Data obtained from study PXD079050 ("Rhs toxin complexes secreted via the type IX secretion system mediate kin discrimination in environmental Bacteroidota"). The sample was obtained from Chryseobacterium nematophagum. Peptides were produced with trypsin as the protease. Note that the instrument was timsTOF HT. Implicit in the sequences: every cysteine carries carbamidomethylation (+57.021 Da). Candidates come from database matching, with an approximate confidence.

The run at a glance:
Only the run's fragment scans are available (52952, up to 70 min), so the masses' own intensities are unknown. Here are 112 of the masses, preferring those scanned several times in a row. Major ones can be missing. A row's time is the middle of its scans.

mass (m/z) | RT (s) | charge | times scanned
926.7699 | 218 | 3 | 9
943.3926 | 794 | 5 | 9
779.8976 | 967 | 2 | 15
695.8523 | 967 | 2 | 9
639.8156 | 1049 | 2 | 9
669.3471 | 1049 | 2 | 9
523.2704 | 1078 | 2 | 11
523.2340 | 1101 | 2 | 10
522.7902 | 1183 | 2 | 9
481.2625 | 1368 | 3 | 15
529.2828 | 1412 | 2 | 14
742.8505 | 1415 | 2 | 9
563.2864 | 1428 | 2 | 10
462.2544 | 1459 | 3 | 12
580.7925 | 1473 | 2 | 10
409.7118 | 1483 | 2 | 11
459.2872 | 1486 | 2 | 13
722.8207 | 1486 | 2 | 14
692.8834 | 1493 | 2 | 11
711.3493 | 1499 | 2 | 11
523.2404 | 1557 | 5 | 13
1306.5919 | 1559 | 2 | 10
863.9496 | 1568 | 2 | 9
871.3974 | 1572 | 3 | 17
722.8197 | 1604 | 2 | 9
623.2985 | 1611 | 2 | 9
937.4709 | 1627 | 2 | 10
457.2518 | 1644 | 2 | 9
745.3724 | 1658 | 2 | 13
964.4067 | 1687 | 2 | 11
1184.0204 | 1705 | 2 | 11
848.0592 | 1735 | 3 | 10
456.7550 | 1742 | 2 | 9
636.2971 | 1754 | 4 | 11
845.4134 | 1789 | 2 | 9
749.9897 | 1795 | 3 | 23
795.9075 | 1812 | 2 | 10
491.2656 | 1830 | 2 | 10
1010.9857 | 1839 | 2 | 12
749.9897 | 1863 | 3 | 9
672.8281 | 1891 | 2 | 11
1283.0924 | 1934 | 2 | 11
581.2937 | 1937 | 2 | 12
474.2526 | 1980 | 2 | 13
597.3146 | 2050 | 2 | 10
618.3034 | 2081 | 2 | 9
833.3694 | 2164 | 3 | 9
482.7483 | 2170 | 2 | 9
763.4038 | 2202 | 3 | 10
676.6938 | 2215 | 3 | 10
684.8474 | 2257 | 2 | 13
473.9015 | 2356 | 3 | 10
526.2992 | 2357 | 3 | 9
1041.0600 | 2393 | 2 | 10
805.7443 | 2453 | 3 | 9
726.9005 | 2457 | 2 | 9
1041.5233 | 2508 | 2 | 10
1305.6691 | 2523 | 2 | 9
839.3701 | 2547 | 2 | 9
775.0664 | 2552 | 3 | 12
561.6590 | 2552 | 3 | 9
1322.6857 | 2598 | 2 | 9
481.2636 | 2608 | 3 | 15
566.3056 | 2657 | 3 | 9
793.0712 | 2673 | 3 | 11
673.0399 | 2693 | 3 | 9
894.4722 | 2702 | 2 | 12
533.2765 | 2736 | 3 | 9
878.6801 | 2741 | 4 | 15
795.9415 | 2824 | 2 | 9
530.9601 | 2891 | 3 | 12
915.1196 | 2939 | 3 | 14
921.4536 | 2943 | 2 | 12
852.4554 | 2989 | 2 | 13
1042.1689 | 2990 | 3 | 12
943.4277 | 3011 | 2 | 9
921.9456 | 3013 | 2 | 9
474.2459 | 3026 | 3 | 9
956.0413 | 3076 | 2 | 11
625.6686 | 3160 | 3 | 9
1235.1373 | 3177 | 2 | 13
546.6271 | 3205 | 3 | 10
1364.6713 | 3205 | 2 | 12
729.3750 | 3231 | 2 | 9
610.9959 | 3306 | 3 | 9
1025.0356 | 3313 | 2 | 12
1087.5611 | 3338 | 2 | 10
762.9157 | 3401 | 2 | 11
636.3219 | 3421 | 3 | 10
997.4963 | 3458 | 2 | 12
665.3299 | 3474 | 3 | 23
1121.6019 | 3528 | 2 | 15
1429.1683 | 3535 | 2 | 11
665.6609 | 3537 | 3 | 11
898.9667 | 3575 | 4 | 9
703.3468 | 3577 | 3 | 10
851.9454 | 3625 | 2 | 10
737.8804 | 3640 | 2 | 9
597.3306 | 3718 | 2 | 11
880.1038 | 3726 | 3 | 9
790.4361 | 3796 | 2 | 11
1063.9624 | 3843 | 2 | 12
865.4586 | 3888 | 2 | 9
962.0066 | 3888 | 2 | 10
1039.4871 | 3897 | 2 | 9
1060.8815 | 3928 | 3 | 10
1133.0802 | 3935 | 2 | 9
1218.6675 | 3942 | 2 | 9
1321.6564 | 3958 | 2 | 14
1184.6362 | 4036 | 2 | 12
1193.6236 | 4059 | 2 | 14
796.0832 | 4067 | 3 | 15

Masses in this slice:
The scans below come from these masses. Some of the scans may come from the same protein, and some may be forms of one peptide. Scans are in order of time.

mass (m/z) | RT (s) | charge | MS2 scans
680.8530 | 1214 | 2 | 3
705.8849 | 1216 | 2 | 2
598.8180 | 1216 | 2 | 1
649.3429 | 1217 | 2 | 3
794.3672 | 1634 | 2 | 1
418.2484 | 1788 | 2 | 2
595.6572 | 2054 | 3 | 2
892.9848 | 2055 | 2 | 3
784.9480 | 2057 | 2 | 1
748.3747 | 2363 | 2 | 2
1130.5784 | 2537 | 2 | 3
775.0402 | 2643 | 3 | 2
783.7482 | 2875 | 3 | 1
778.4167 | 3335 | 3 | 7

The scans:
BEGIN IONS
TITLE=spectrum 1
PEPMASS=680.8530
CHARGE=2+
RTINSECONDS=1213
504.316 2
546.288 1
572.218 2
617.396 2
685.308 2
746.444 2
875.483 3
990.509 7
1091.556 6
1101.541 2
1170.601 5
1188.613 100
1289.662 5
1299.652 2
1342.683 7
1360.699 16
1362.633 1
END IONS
Match: ATPTDEEIATGKK [high, 99%]
From: Peptidylprolyl isomerase (D1632_14250, A0A3M7L9P6)
What each peak is: 504.316 -> y5; 546.288 -> y10^2; 572.218 -> internal PTDEE; 617.396 -> y6; 685.308 -> internal PTDEEI; 746.444 -> y7; 875.483 -> y8; 990.509 -> y9; 1091.556 -> y10; 1170.601 -> y11-18; 1188.613 -> y11; 1289.662 -> y12; 1360.699 -> parent

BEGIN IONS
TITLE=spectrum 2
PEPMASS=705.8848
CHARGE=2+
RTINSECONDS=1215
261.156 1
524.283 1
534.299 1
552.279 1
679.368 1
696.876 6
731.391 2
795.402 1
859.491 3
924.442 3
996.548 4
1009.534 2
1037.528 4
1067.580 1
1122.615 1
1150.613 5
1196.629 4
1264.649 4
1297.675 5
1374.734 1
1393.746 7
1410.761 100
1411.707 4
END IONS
Match: LTEAHKDELINK [high, 99%]
From: Peptidylprolyl isomerase (D1632_14250, A0A3M7L9P6)
What each peak is: 261.156 -> y2; 524.283 -> a5; 534.299 -> y9^2; 552.279 -> b5; 696.876 -> parent-18^2; 731.391 -> y6; 795.402 -> b7; 859.491 -> y7; 924.442 -> b8; 996.548 -> y8; 1009.534 -> a9; 1037.528 -> b9; 1067.580 -> y9; 1122.615 -> a10; 1150.613 -> b10; 1196.629 -> y10; 1264.649 -> b11; 1297.675 -> y11; 1410.761 -> parent

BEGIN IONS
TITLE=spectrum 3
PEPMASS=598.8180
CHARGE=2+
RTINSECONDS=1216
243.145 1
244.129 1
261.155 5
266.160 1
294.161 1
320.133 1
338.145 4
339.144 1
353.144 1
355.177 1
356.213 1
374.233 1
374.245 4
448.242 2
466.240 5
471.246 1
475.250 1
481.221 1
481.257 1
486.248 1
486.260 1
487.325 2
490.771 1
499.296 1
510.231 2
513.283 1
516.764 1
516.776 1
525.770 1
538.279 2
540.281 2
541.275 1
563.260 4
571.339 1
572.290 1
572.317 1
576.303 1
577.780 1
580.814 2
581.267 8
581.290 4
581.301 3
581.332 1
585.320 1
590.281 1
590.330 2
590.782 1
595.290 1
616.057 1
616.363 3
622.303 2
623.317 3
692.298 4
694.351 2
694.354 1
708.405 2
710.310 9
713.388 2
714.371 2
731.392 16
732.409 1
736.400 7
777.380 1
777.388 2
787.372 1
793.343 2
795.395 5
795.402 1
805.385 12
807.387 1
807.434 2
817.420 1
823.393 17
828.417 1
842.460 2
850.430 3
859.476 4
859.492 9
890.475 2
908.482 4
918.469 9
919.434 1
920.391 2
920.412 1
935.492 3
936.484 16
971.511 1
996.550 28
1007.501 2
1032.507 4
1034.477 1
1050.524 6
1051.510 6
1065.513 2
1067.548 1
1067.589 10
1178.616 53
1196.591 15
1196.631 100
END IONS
Compared with scan 2, the neutral mass is about 214.13 Da lighter. The peaks in common include scan 2's y2, y6, y7, y8 and y9. Moved by the same mass: that scan's b5 to 338.145 (b3 here), b7 to 581.267 (b5 here), b8 to 710.310 (b6 here), b9 to 823.393 (b7 here), b10 to 936.484 (b8 here).
Match: EAHKDELINK [high, 99%]
From: Peptidylprolyl isomerase (D1632_14250, A0A3M7L9P6)
What each peak is: 243.145 -> y2-18; 244.129 -> y2-17; 261.155 -> y2; 320.133 -> b3-18; 338.145 -> b3; 374.245 -> y3; 466.240 -> b4; 471.246 -> internal DELI; 486.260 -> internal KDEL; 487.325 -> y4; 510.231 -> internal HKDE; 516.764 -> b9-18^2; 525.770 -> b9^2; 563.260 -> b5-18; 581.267 -> b5; 616.363 -> y5; 692.298 -> b6-18; 710.310 -> b6; 713.388 -> y6-18; 714.371 -> y6-17; 731.392 -> y6; 795.402 -> a7; 805.385 -> b7-18; 823.393 -> b7; 842.460 -> y7-17; 859.492 -> y7; 908.482 -> a8; 918.469 -> b8-18; 936.484 -> b8; 996.550 -> y8; 1032.507 -> b9-18; 1050.524 -> b9; 1067.589 -> y9; 1196.631 -> parent

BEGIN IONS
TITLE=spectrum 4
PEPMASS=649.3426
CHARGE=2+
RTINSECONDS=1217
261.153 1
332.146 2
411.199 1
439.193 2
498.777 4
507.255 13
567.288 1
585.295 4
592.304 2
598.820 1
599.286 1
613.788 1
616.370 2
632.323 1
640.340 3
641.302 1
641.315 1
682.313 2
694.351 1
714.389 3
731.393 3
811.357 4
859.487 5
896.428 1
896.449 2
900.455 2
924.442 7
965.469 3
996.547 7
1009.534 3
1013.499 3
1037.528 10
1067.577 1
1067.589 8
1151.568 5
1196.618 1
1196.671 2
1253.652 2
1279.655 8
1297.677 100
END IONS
Compared with scan 3, this peptide measures about 101.05 Da heavier. The peaks in common include scan 3's y2, y5, y6, y7, y8 and y9. Moved by the same mass: that scan's b3 to 439.193 (b4 here), b4 to 567.288 (b5 here), b5 to 682.313 (b6 here), b6 to 811.357 (b7 here), b7 to 924.442 (b8 here).
Match: TEAHKDELINK [high, 99%]
From: Peptidylprolyl isomerase (D1632_14250, A0A3M7L9P6)
What each peak is: 261.153 -> y2; 411.199 -> a4; 439.193 -> b4; 498.777 -> y8^2; 567.288 -> b5; 598.820 -> y10^2; 616.370 -> y5; 640.340 -> parent-18^2; 682.313 -> b6; 731.393 -> y6; 811.357 -> b7; 859.487 -> y7; 896.449 -> a8; 924.442 -> b8; 996.547 -> y8; 1009.534 -> a9; 1037.528 -> b9; 1067.589 -> y9; 1151.568 -> b10; 1196.618 -> y10; 1297.677 -> parent

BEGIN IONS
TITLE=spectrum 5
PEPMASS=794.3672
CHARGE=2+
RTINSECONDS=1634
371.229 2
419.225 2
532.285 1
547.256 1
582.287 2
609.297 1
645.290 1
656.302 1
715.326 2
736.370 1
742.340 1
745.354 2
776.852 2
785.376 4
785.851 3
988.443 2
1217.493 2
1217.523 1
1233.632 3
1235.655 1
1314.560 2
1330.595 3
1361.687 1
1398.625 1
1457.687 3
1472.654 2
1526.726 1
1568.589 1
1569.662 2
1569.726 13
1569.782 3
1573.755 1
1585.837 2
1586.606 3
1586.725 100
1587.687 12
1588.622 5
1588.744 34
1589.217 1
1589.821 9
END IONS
Match: EKIDNDQYYGQSK [fairly high, 90%]
From: Peptidylprolyl isomerase (D1632_14250, A0A3M7L9P6)
What each peak is: 371.229 -> b3; 419.225 -> y4; 582.287 -> y5; 715.326 -> b6; 745.354 -> y6; 785.851 -> parent-17^2; 988.443 -> y8; 1217.493 -> y10; 1330.595 -> y11

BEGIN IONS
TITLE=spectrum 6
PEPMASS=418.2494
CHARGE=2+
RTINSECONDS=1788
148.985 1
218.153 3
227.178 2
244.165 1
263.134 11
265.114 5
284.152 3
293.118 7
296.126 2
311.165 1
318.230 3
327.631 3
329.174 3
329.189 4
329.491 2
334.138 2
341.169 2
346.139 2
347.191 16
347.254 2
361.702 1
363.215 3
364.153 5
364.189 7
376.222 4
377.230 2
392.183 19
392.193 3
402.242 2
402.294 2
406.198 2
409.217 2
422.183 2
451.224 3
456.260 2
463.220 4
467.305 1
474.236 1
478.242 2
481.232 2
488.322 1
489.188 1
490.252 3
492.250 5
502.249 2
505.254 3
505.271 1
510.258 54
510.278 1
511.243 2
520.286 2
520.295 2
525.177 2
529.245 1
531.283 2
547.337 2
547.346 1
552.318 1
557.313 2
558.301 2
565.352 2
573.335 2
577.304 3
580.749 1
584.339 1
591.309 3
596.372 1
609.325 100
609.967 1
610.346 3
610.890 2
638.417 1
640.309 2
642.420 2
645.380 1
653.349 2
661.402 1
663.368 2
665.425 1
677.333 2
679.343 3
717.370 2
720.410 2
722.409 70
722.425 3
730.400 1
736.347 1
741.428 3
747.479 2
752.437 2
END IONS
Match: LLVYEAK [fairly high, 95%]
From: Peptidylprolyl isomerase (D1632_14250, A0A3M7L9P6)
What each peak is: 218.153 -> y2; 227.178 -> b2; 346.139 -> internal YEA-18; 347.191 -> y3; 361.702 -> y6^2; 364.153 -> internal YEA; 376.222 -> internal LVY; 392.183 -> internal VYE; 463.220 -> internal VYEA; 492.250 -> y4-18; 510.258 -> y4; 591.309 -> y5-18; 609.325 -> y5; 722.409 -> y6

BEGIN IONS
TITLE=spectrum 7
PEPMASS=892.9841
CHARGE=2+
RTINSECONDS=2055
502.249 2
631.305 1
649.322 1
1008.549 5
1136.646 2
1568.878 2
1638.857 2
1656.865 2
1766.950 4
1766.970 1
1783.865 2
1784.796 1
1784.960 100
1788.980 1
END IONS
Match: SETIAFKPESLAQVHK [fairly high, 90%]
From: NAD(P)H-dependent oxidoreductase subunit E (D1631_05235, A0A3M7TDM6)
What each peak is: 502.249 -> b5; 631.305 -> b6-18; 649.322 -> b6; 1008.549 -> y9; 1136.646 -> y10; 1568.878 -> y14; 1638.857 -> b15; 1784.960 -> parent

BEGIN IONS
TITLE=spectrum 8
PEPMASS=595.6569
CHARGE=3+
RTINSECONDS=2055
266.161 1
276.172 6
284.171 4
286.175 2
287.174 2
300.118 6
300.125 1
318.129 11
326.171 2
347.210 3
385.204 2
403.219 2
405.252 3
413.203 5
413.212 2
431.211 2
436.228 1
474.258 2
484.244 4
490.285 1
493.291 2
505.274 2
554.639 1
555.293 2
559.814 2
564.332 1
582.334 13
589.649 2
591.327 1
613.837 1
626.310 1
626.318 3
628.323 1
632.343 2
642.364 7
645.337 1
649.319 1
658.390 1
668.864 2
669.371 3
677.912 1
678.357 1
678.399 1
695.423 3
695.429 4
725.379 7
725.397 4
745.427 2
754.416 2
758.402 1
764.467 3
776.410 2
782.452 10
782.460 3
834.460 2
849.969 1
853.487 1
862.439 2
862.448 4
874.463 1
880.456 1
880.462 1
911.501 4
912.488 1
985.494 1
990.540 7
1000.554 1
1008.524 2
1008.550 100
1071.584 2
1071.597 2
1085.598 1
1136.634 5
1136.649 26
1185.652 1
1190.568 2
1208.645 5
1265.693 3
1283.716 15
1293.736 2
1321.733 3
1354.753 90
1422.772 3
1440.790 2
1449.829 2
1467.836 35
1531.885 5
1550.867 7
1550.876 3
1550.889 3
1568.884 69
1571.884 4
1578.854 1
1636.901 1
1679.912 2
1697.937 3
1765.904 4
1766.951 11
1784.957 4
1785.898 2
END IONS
The same neutral mass as scan 7, at another charge and at about the same time. Recurring here: that scan's b6, y9, y10 and y14.
Match: SETIAFKPESLAQVHK [high, 99%]
From: NAD(P)H-dependent oxidoreductase subunit E (D1631_05235, A0A3M7TDM6)
What each peak is: 266.161 -> y2-18; 276.172 -> internal FK; 284.171 -> y2; 286.175 -> internal TIA; 300.118 -> b3-18; 318.129 -> b3; 347.210 -> internal AFK; 403.219 -> a4; 413.203 -> b4-18; 431.211 -> b4; 484.244 -> b5-18; 493.291 -> y4-18; 559.814 -> y10-18^2; 582.334 -> y5; 589.649 -> parent-18^3; 626.318 -> internal PESLAQ; 642.364 -> y11^2; 649.319 -> b6; 668.864 -> y12-18^2; 669.371 -> y12-17^2; 678.399 -> y6-17; 695.423 -> y6; 782.452 -> y7; 874.463 -> b8; 911.501 -> y8; 985.494 -> b9-18; 990.540 -> y9-18; 1008.550 -> y9; 1136.649 -> y10; 1265.693 -> y11-18; 1283.716 -> y11; 1354.753 -> y12; 1449.829 -> y13-18; 1467.836 -> y13; 1550.867 -> y14-18; 1568.884 -> y14; 1679.912 -> y15-18; 1697.937 -> y15; 1784.957 -> parent

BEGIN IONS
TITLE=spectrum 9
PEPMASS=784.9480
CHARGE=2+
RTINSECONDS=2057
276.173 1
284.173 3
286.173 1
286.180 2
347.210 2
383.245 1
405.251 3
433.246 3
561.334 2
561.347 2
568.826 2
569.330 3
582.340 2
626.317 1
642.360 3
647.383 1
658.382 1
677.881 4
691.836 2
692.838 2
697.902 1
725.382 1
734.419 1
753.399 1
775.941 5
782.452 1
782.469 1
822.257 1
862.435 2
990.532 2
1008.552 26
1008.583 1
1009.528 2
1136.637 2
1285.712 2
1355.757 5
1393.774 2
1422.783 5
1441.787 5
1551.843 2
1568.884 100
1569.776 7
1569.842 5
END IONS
Relative to scan 8, this peptide measures about 216.07 Da lighter. Recurring here: scan 8's y2, y5, y7, y9, y10 and y11^2. Moved by the same mass: scan 8's b6 to 433.246 (b4 here), b8 to 658.382 (b6 here).
Match: TIAFKPESLAQVHK [high, 99%]
From: NAD(P)H-dependent oxidoreductase subunit E (D1631_05235, A0A3M7TDM6)
What each peak is: 284.173 -> y2; 286.173 -> b3; 347.210 -> internal AFK; 383.245 -> y3; 405.251 -> a4; 433.246 -> b4; 561.334 -> b5; 568.826 -> y10^2; 569.330 -> y10^2 13C; 582.340 -> y5; 626.317 -> internal PESLAQ; 642.360 -> y11^2; 658.382 -> b6; 677.881 -> y12^2; 734.419 -> y13^2; 775.941 -> parent-18^2; 782.452 -> y7; 990.532 -> y9-18; 1008.552 -> y9; 1136.637 -> y10; 1285.712 -> b12; 1422.783 -> b13; 1568.884 -> parent

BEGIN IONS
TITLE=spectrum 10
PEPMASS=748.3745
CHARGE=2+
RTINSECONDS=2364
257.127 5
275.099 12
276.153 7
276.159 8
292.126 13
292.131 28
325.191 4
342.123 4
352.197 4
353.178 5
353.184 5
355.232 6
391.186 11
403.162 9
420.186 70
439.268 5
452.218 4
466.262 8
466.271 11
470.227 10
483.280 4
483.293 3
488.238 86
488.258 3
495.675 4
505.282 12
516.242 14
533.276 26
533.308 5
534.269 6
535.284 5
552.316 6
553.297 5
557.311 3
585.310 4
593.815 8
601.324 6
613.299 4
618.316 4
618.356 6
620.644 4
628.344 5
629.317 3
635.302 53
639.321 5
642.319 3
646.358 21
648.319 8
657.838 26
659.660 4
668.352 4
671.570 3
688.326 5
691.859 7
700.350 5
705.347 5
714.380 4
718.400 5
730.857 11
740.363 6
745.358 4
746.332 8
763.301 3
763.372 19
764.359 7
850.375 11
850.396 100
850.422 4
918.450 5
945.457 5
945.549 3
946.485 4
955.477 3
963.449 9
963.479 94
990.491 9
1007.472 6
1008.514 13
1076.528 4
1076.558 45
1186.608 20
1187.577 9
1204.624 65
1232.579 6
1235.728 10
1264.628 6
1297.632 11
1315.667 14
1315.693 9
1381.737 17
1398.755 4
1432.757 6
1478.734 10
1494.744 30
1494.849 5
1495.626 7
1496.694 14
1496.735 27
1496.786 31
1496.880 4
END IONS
Match: YQQLLSQFPDEK [high, 99%]
From: Peptidylprolyl isomerase (D1632_14250, A0A3M7L9P6)
What each peak is: 257.127 -> internal QQ; 275.099 -> b2-17; 276.153 -> y2; 292.131 -> b2; 355.232 -> internal QLL; 391.186 -> y3; 403.162 -> b3-17; 420.186 -> b3; 470.227 -> y4-18; 483.293 -> internal QQLL; 488.238 -> y4; 505.282 -> a4; 516.242 -> b4-17; 533.276 -> b4; 593.815 -> y10-18^2; 628.344 -> b5-18; 635.302 -> y5; 646.358 -> b5; 657.838 -> y11-18^2; 745.358 -> y6-18; 746.332 -> y6-17; 763.372 -> y6; 850.396 -> y7; 945.457 -> y8-18; 963.479 -> y8; 990.491 -> b8-18; 1008.514 -> b8; 1076.558 -> y9; 1186.608 -> y10-18; 1187.577 -> y10-17; 1204.624 -> y10; 1315.667 -> y11-17

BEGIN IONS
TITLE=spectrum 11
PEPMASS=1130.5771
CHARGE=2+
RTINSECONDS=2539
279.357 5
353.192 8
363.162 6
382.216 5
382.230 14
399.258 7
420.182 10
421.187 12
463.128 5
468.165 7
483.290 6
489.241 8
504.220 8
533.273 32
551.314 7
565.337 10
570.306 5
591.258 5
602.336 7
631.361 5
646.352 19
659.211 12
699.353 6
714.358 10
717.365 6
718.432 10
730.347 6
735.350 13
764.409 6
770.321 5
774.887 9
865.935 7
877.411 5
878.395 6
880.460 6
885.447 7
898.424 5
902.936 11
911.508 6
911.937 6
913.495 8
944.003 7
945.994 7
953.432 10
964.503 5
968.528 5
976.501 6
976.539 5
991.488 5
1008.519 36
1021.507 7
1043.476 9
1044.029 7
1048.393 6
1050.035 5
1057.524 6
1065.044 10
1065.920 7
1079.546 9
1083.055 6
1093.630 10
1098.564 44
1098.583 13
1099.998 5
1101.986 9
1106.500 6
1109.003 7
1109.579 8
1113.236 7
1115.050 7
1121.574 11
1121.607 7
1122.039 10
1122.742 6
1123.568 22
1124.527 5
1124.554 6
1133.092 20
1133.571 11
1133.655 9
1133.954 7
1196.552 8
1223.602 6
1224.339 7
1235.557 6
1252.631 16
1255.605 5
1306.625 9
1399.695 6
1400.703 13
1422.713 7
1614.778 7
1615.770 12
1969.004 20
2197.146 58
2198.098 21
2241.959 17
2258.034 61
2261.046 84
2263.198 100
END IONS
Relative to scan 10, the neutral mass is about 764.41 Da heavier. Recurring here: that scan's b3, b4, b5 and b8. Moved by the same mass: scan 10's y4 to 1252.631 (y11 here), y5 to 1399.695 (y12 here), y7 to 1614.778 (y14 here), y10 to 1969.004 (y17 here).
Match: YQQLLSQFPDEKAM[+15.9949]LAAYK [high, 99%]
From: Peptidylprolyl isomerase (D1632_14250, A0A3M7L9P6)
What each peak is: 420.182 -> b3; 533.273 -> b4; 565.337 -> y5; 646.352 -> b5; 774.887 -> b13^2; 911.508 -> y8; 976.501 -> y17-17^2; 991.488 -> b8-17; 1008.519 -> b8; 1057.524 -> b18^2; 1121.574 -> parent-18^2; 1122.039 -> parent-17^2; 1252.631 -> y11; 1399.695 -> y12; 1614.778 -> y14; 1615.770 -> y14 13C; 1969.004 -> y17

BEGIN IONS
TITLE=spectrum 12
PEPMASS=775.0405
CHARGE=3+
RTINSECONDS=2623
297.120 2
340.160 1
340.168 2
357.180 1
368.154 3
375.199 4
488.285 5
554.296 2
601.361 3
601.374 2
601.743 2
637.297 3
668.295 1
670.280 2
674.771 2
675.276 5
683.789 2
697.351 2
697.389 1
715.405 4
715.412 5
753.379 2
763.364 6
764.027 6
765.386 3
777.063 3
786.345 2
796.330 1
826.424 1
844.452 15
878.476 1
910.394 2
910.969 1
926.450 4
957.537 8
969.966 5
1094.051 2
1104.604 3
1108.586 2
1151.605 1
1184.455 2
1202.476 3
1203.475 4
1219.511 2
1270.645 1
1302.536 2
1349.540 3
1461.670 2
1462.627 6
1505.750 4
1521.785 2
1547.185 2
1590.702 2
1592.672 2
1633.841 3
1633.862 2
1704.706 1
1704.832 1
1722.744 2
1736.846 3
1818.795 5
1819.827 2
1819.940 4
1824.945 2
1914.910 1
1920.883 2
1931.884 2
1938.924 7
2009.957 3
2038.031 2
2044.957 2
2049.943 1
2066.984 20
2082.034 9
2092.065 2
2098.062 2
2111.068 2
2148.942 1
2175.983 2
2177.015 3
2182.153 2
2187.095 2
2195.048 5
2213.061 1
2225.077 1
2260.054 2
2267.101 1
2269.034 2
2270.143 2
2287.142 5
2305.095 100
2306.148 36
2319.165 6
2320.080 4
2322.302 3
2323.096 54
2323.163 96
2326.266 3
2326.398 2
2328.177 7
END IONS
Match: QQGASNTDKCEFLENLINNK [high, 99%]
From: Peptidylprolyl isomerase (D1632_14250, A0A3M7L9P6)
What each peak is: 297.120 -> b3-17; 357.180 -> internal LEN; 368.154 -> b4-17; 375.199 -> y3; 488.285 -> y4; 601.361 -> y5; 601.743 -> b11-17^2; 670.280 -> b7-17; 675.276 -> b12-17^2; 683.789 -> b12^2; 697.351 -> y11^2; 715.412 -> y6; 796.330 -> b14-17^2; 844.452 -> y7; 926.450 -> y15^2; 957.537 -> y8; 969.966 -> y16^2; 1104.604 -> y9; 1202.476 -> b11-17; 1203.475 -> b11-17 13C; 1219.511 -> b11; 1349.540 -> b12-17; 1462.627 -> b13-17; 1521.785 -> y12; 1590.702 -> b14-18; 1722.744 -> b15; 1818.795 -> b16-17; 1931.884 -> b17-17; 1938.924 -> y16; 2009.957 -> y17; 2044.957 -> b18-18; 2049.943 -> y18-17; 2066.984 -> y18; 2177.015 -> b19; 2195.048 -> y19; 2323.096 -> parent

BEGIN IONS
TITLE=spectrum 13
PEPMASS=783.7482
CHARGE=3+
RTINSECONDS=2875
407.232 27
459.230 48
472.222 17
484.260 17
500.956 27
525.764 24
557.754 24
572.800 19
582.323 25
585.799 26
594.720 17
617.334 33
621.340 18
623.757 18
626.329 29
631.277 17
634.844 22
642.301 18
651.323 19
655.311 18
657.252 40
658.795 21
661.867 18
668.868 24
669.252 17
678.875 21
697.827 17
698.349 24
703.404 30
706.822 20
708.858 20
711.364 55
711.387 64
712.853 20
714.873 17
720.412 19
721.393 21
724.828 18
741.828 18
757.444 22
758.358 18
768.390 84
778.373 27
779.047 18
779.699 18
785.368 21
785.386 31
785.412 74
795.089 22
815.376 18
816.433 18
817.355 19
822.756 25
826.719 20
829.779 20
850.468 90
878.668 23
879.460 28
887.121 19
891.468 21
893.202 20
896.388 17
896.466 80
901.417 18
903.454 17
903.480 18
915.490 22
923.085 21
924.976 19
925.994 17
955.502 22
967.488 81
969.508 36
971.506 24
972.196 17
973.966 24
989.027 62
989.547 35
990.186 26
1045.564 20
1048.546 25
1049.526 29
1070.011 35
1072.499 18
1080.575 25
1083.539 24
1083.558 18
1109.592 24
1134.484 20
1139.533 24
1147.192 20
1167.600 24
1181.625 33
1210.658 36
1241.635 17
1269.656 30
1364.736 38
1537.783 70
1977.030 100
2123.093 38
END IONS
Match: MQLPQIKDEVSIAQIM[+15.9949]TYPK [high, 99%]
From: Peptidylprolyl isomerase (D1632_14250, A0A3M7L9P6)
What each peak is: 407.232 -> y3; 582.323 -> internal PQIKD; 626.329 -> b11-18^2; 655.311 -> y5; 698.349 -> y12^2; 711.364 -> internal PQIKDE; 711.387 -> b6; 768.390 -> y6; 896.466 -> y7; 967.488 -> y8; 989.027 -> y17^2; 1045.564 -> y18^2; 1080.575 -> y9; 1083.558 -> b9; 1109.592 -> y19^2; 1167.600 -> y10; 1269.656 -> b11; 1364.736 -> b12-18; 1977.030 -> y17

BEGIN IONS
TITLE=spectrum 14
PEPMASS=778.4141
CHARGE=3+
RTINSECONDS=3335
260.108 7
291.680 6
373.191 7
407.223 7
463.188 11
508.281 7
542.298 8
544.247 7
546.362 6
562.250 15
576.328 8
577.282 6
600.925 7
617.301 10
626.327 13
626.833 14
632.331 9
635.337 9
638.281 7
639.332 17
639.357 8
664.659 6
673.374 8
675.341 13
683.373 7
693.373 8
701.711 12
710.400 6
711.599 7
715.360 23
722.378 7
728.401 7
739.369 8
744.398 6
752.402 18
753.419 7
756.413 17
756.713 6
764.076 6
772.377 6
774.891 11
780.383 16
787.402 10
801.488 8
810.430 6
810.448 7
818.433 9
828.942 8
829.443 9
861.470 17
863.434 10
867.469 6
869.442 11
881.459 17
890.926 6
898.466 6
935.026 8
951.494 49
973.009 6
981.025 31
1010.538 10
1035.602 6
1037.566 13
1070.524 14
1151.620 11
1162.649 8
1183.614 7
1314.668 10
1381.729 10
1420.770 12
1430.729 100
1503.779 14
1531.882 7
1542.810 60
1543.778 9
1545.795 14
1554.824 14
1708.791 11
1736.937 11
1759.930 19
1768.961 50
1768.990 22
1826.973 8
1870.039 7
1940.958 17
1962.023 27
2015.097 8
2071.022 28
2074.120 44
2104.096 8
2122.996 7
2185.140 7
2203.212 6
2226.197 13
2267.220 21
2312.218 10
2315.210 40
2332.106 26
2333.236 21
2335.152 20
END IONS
Compared with scan 13, the neutral mass is about 16.00 Da lighter. Recurring here: that scan's y3. Shifted by that mass, divided by the ion's charge: scan 13's y6 to 752.402, y8 to 951.494, y10 to 1151.620, y17^2 to 981.025, y18^2 to 1037.566.
Match: MQLPQIKDEVSIAQIMTYPK [fairly high, 90%]
From: Peptidylprolyl isomerase (D1632_14250, A0A3M7L9P6)
What each peak is: 260.108 -> b2; 373.191 -> b3; 407.223 -> y3; 508.281 -> y4; 626.327 -> b11-18^2; 626.833 -> b11-18^2 13C; 635.337 -> b11^2; 693.373 -> b6-18; 739.369 -> y13-17^2; 752.402 -> y6; 863.434 -> y7-17; 951.494 -> y8; 981.025 -> y17^2; 1037.566 -> y18^2; 1151.620 -> y10; 2074.120 -> y18; 2185.140 -> y19-17; 2333.236 -> parent

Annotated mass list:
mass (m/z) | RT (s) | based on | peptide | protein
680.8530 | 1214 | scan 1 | ATPTDEEIATGKK | Peptidylprolyl isomerase (A0A3M7L9P6)
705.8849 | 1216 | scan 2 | LTEAHKDELINK | Peptidylprolyl isomerase (A0A3M7L9P6)
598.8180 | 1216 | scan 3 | EAHKDELINK | Peptidylprolyl isomerase (A0A3M7L9P6)
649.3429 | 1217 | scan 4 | TEAHKDELINK | Peptidylprolyl isomerase (A0A3M7L9P6)
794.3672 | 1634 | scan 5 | EKIDNDQYYGQSK | Peptidylprolyl isomerase (A0A3M7L9P6)
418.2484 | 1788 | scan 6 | LLVYEAK | Peptidylprolyl isomerase (A0A3M7L9P6)
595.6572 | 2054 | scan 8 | SETIAFKPESLAQVHK | NAD(P)H-dependent oxidoreductase subunit E (A0A3M7TDM6)
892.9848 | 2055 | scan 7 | SETIAFKPESLAQVHK | NAD(P)H-dependent oxidoreductase subunit E (A0A3M7TDM6)
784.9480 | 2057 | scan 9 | TIAFKPESLAQVHK | NAD(P)H-dependent oxidoreductase subunit E (A0A3M7TDM6)
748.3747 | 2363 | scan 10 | YQQLLSQFPDEK | Peptidylprolyl isomerase (A0A3M7L9P6)
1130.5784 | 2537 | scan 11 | YQQLLSQFPDEKAM[+15.9949]LAAYK | Peptidylprolyl isomerase (A0A3M7L9P6)
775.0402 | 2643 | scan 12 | QQGASNTDKCEFLENLINNK | Peptidylprolyl isomerase (A0A3M7L9P6)
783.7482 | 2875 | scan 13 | MQLPQIKDEVSIAQIM[+15.9949]TYPK | Peptidylprolyl isomerase (A0A3M7L9P6)
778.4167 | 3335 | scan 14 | MQLPQIKDEVSIAQIMTYPK | Peptidylprolyl isomerase (A0A3M7L9P6)

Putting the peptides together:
- Scans 1, 2, 3, 4, 5, 6, 10, 11, 12, 13 and 14: 10 peptides of Peptidylprolyl isomerase (D1632_14250, A0A3M7L9P6). These scans cover residues 59-85, 105-123, 135-147, 171-202 and 292-304 of its 455 residues.
- Scans 7, 8 and 9: 2 peptides of NAD(P)H-dependent oxidoreductase subunit E (D1631_05235, A0A3M7TDM6). These scans cover residues 2-17 of its 169 residues.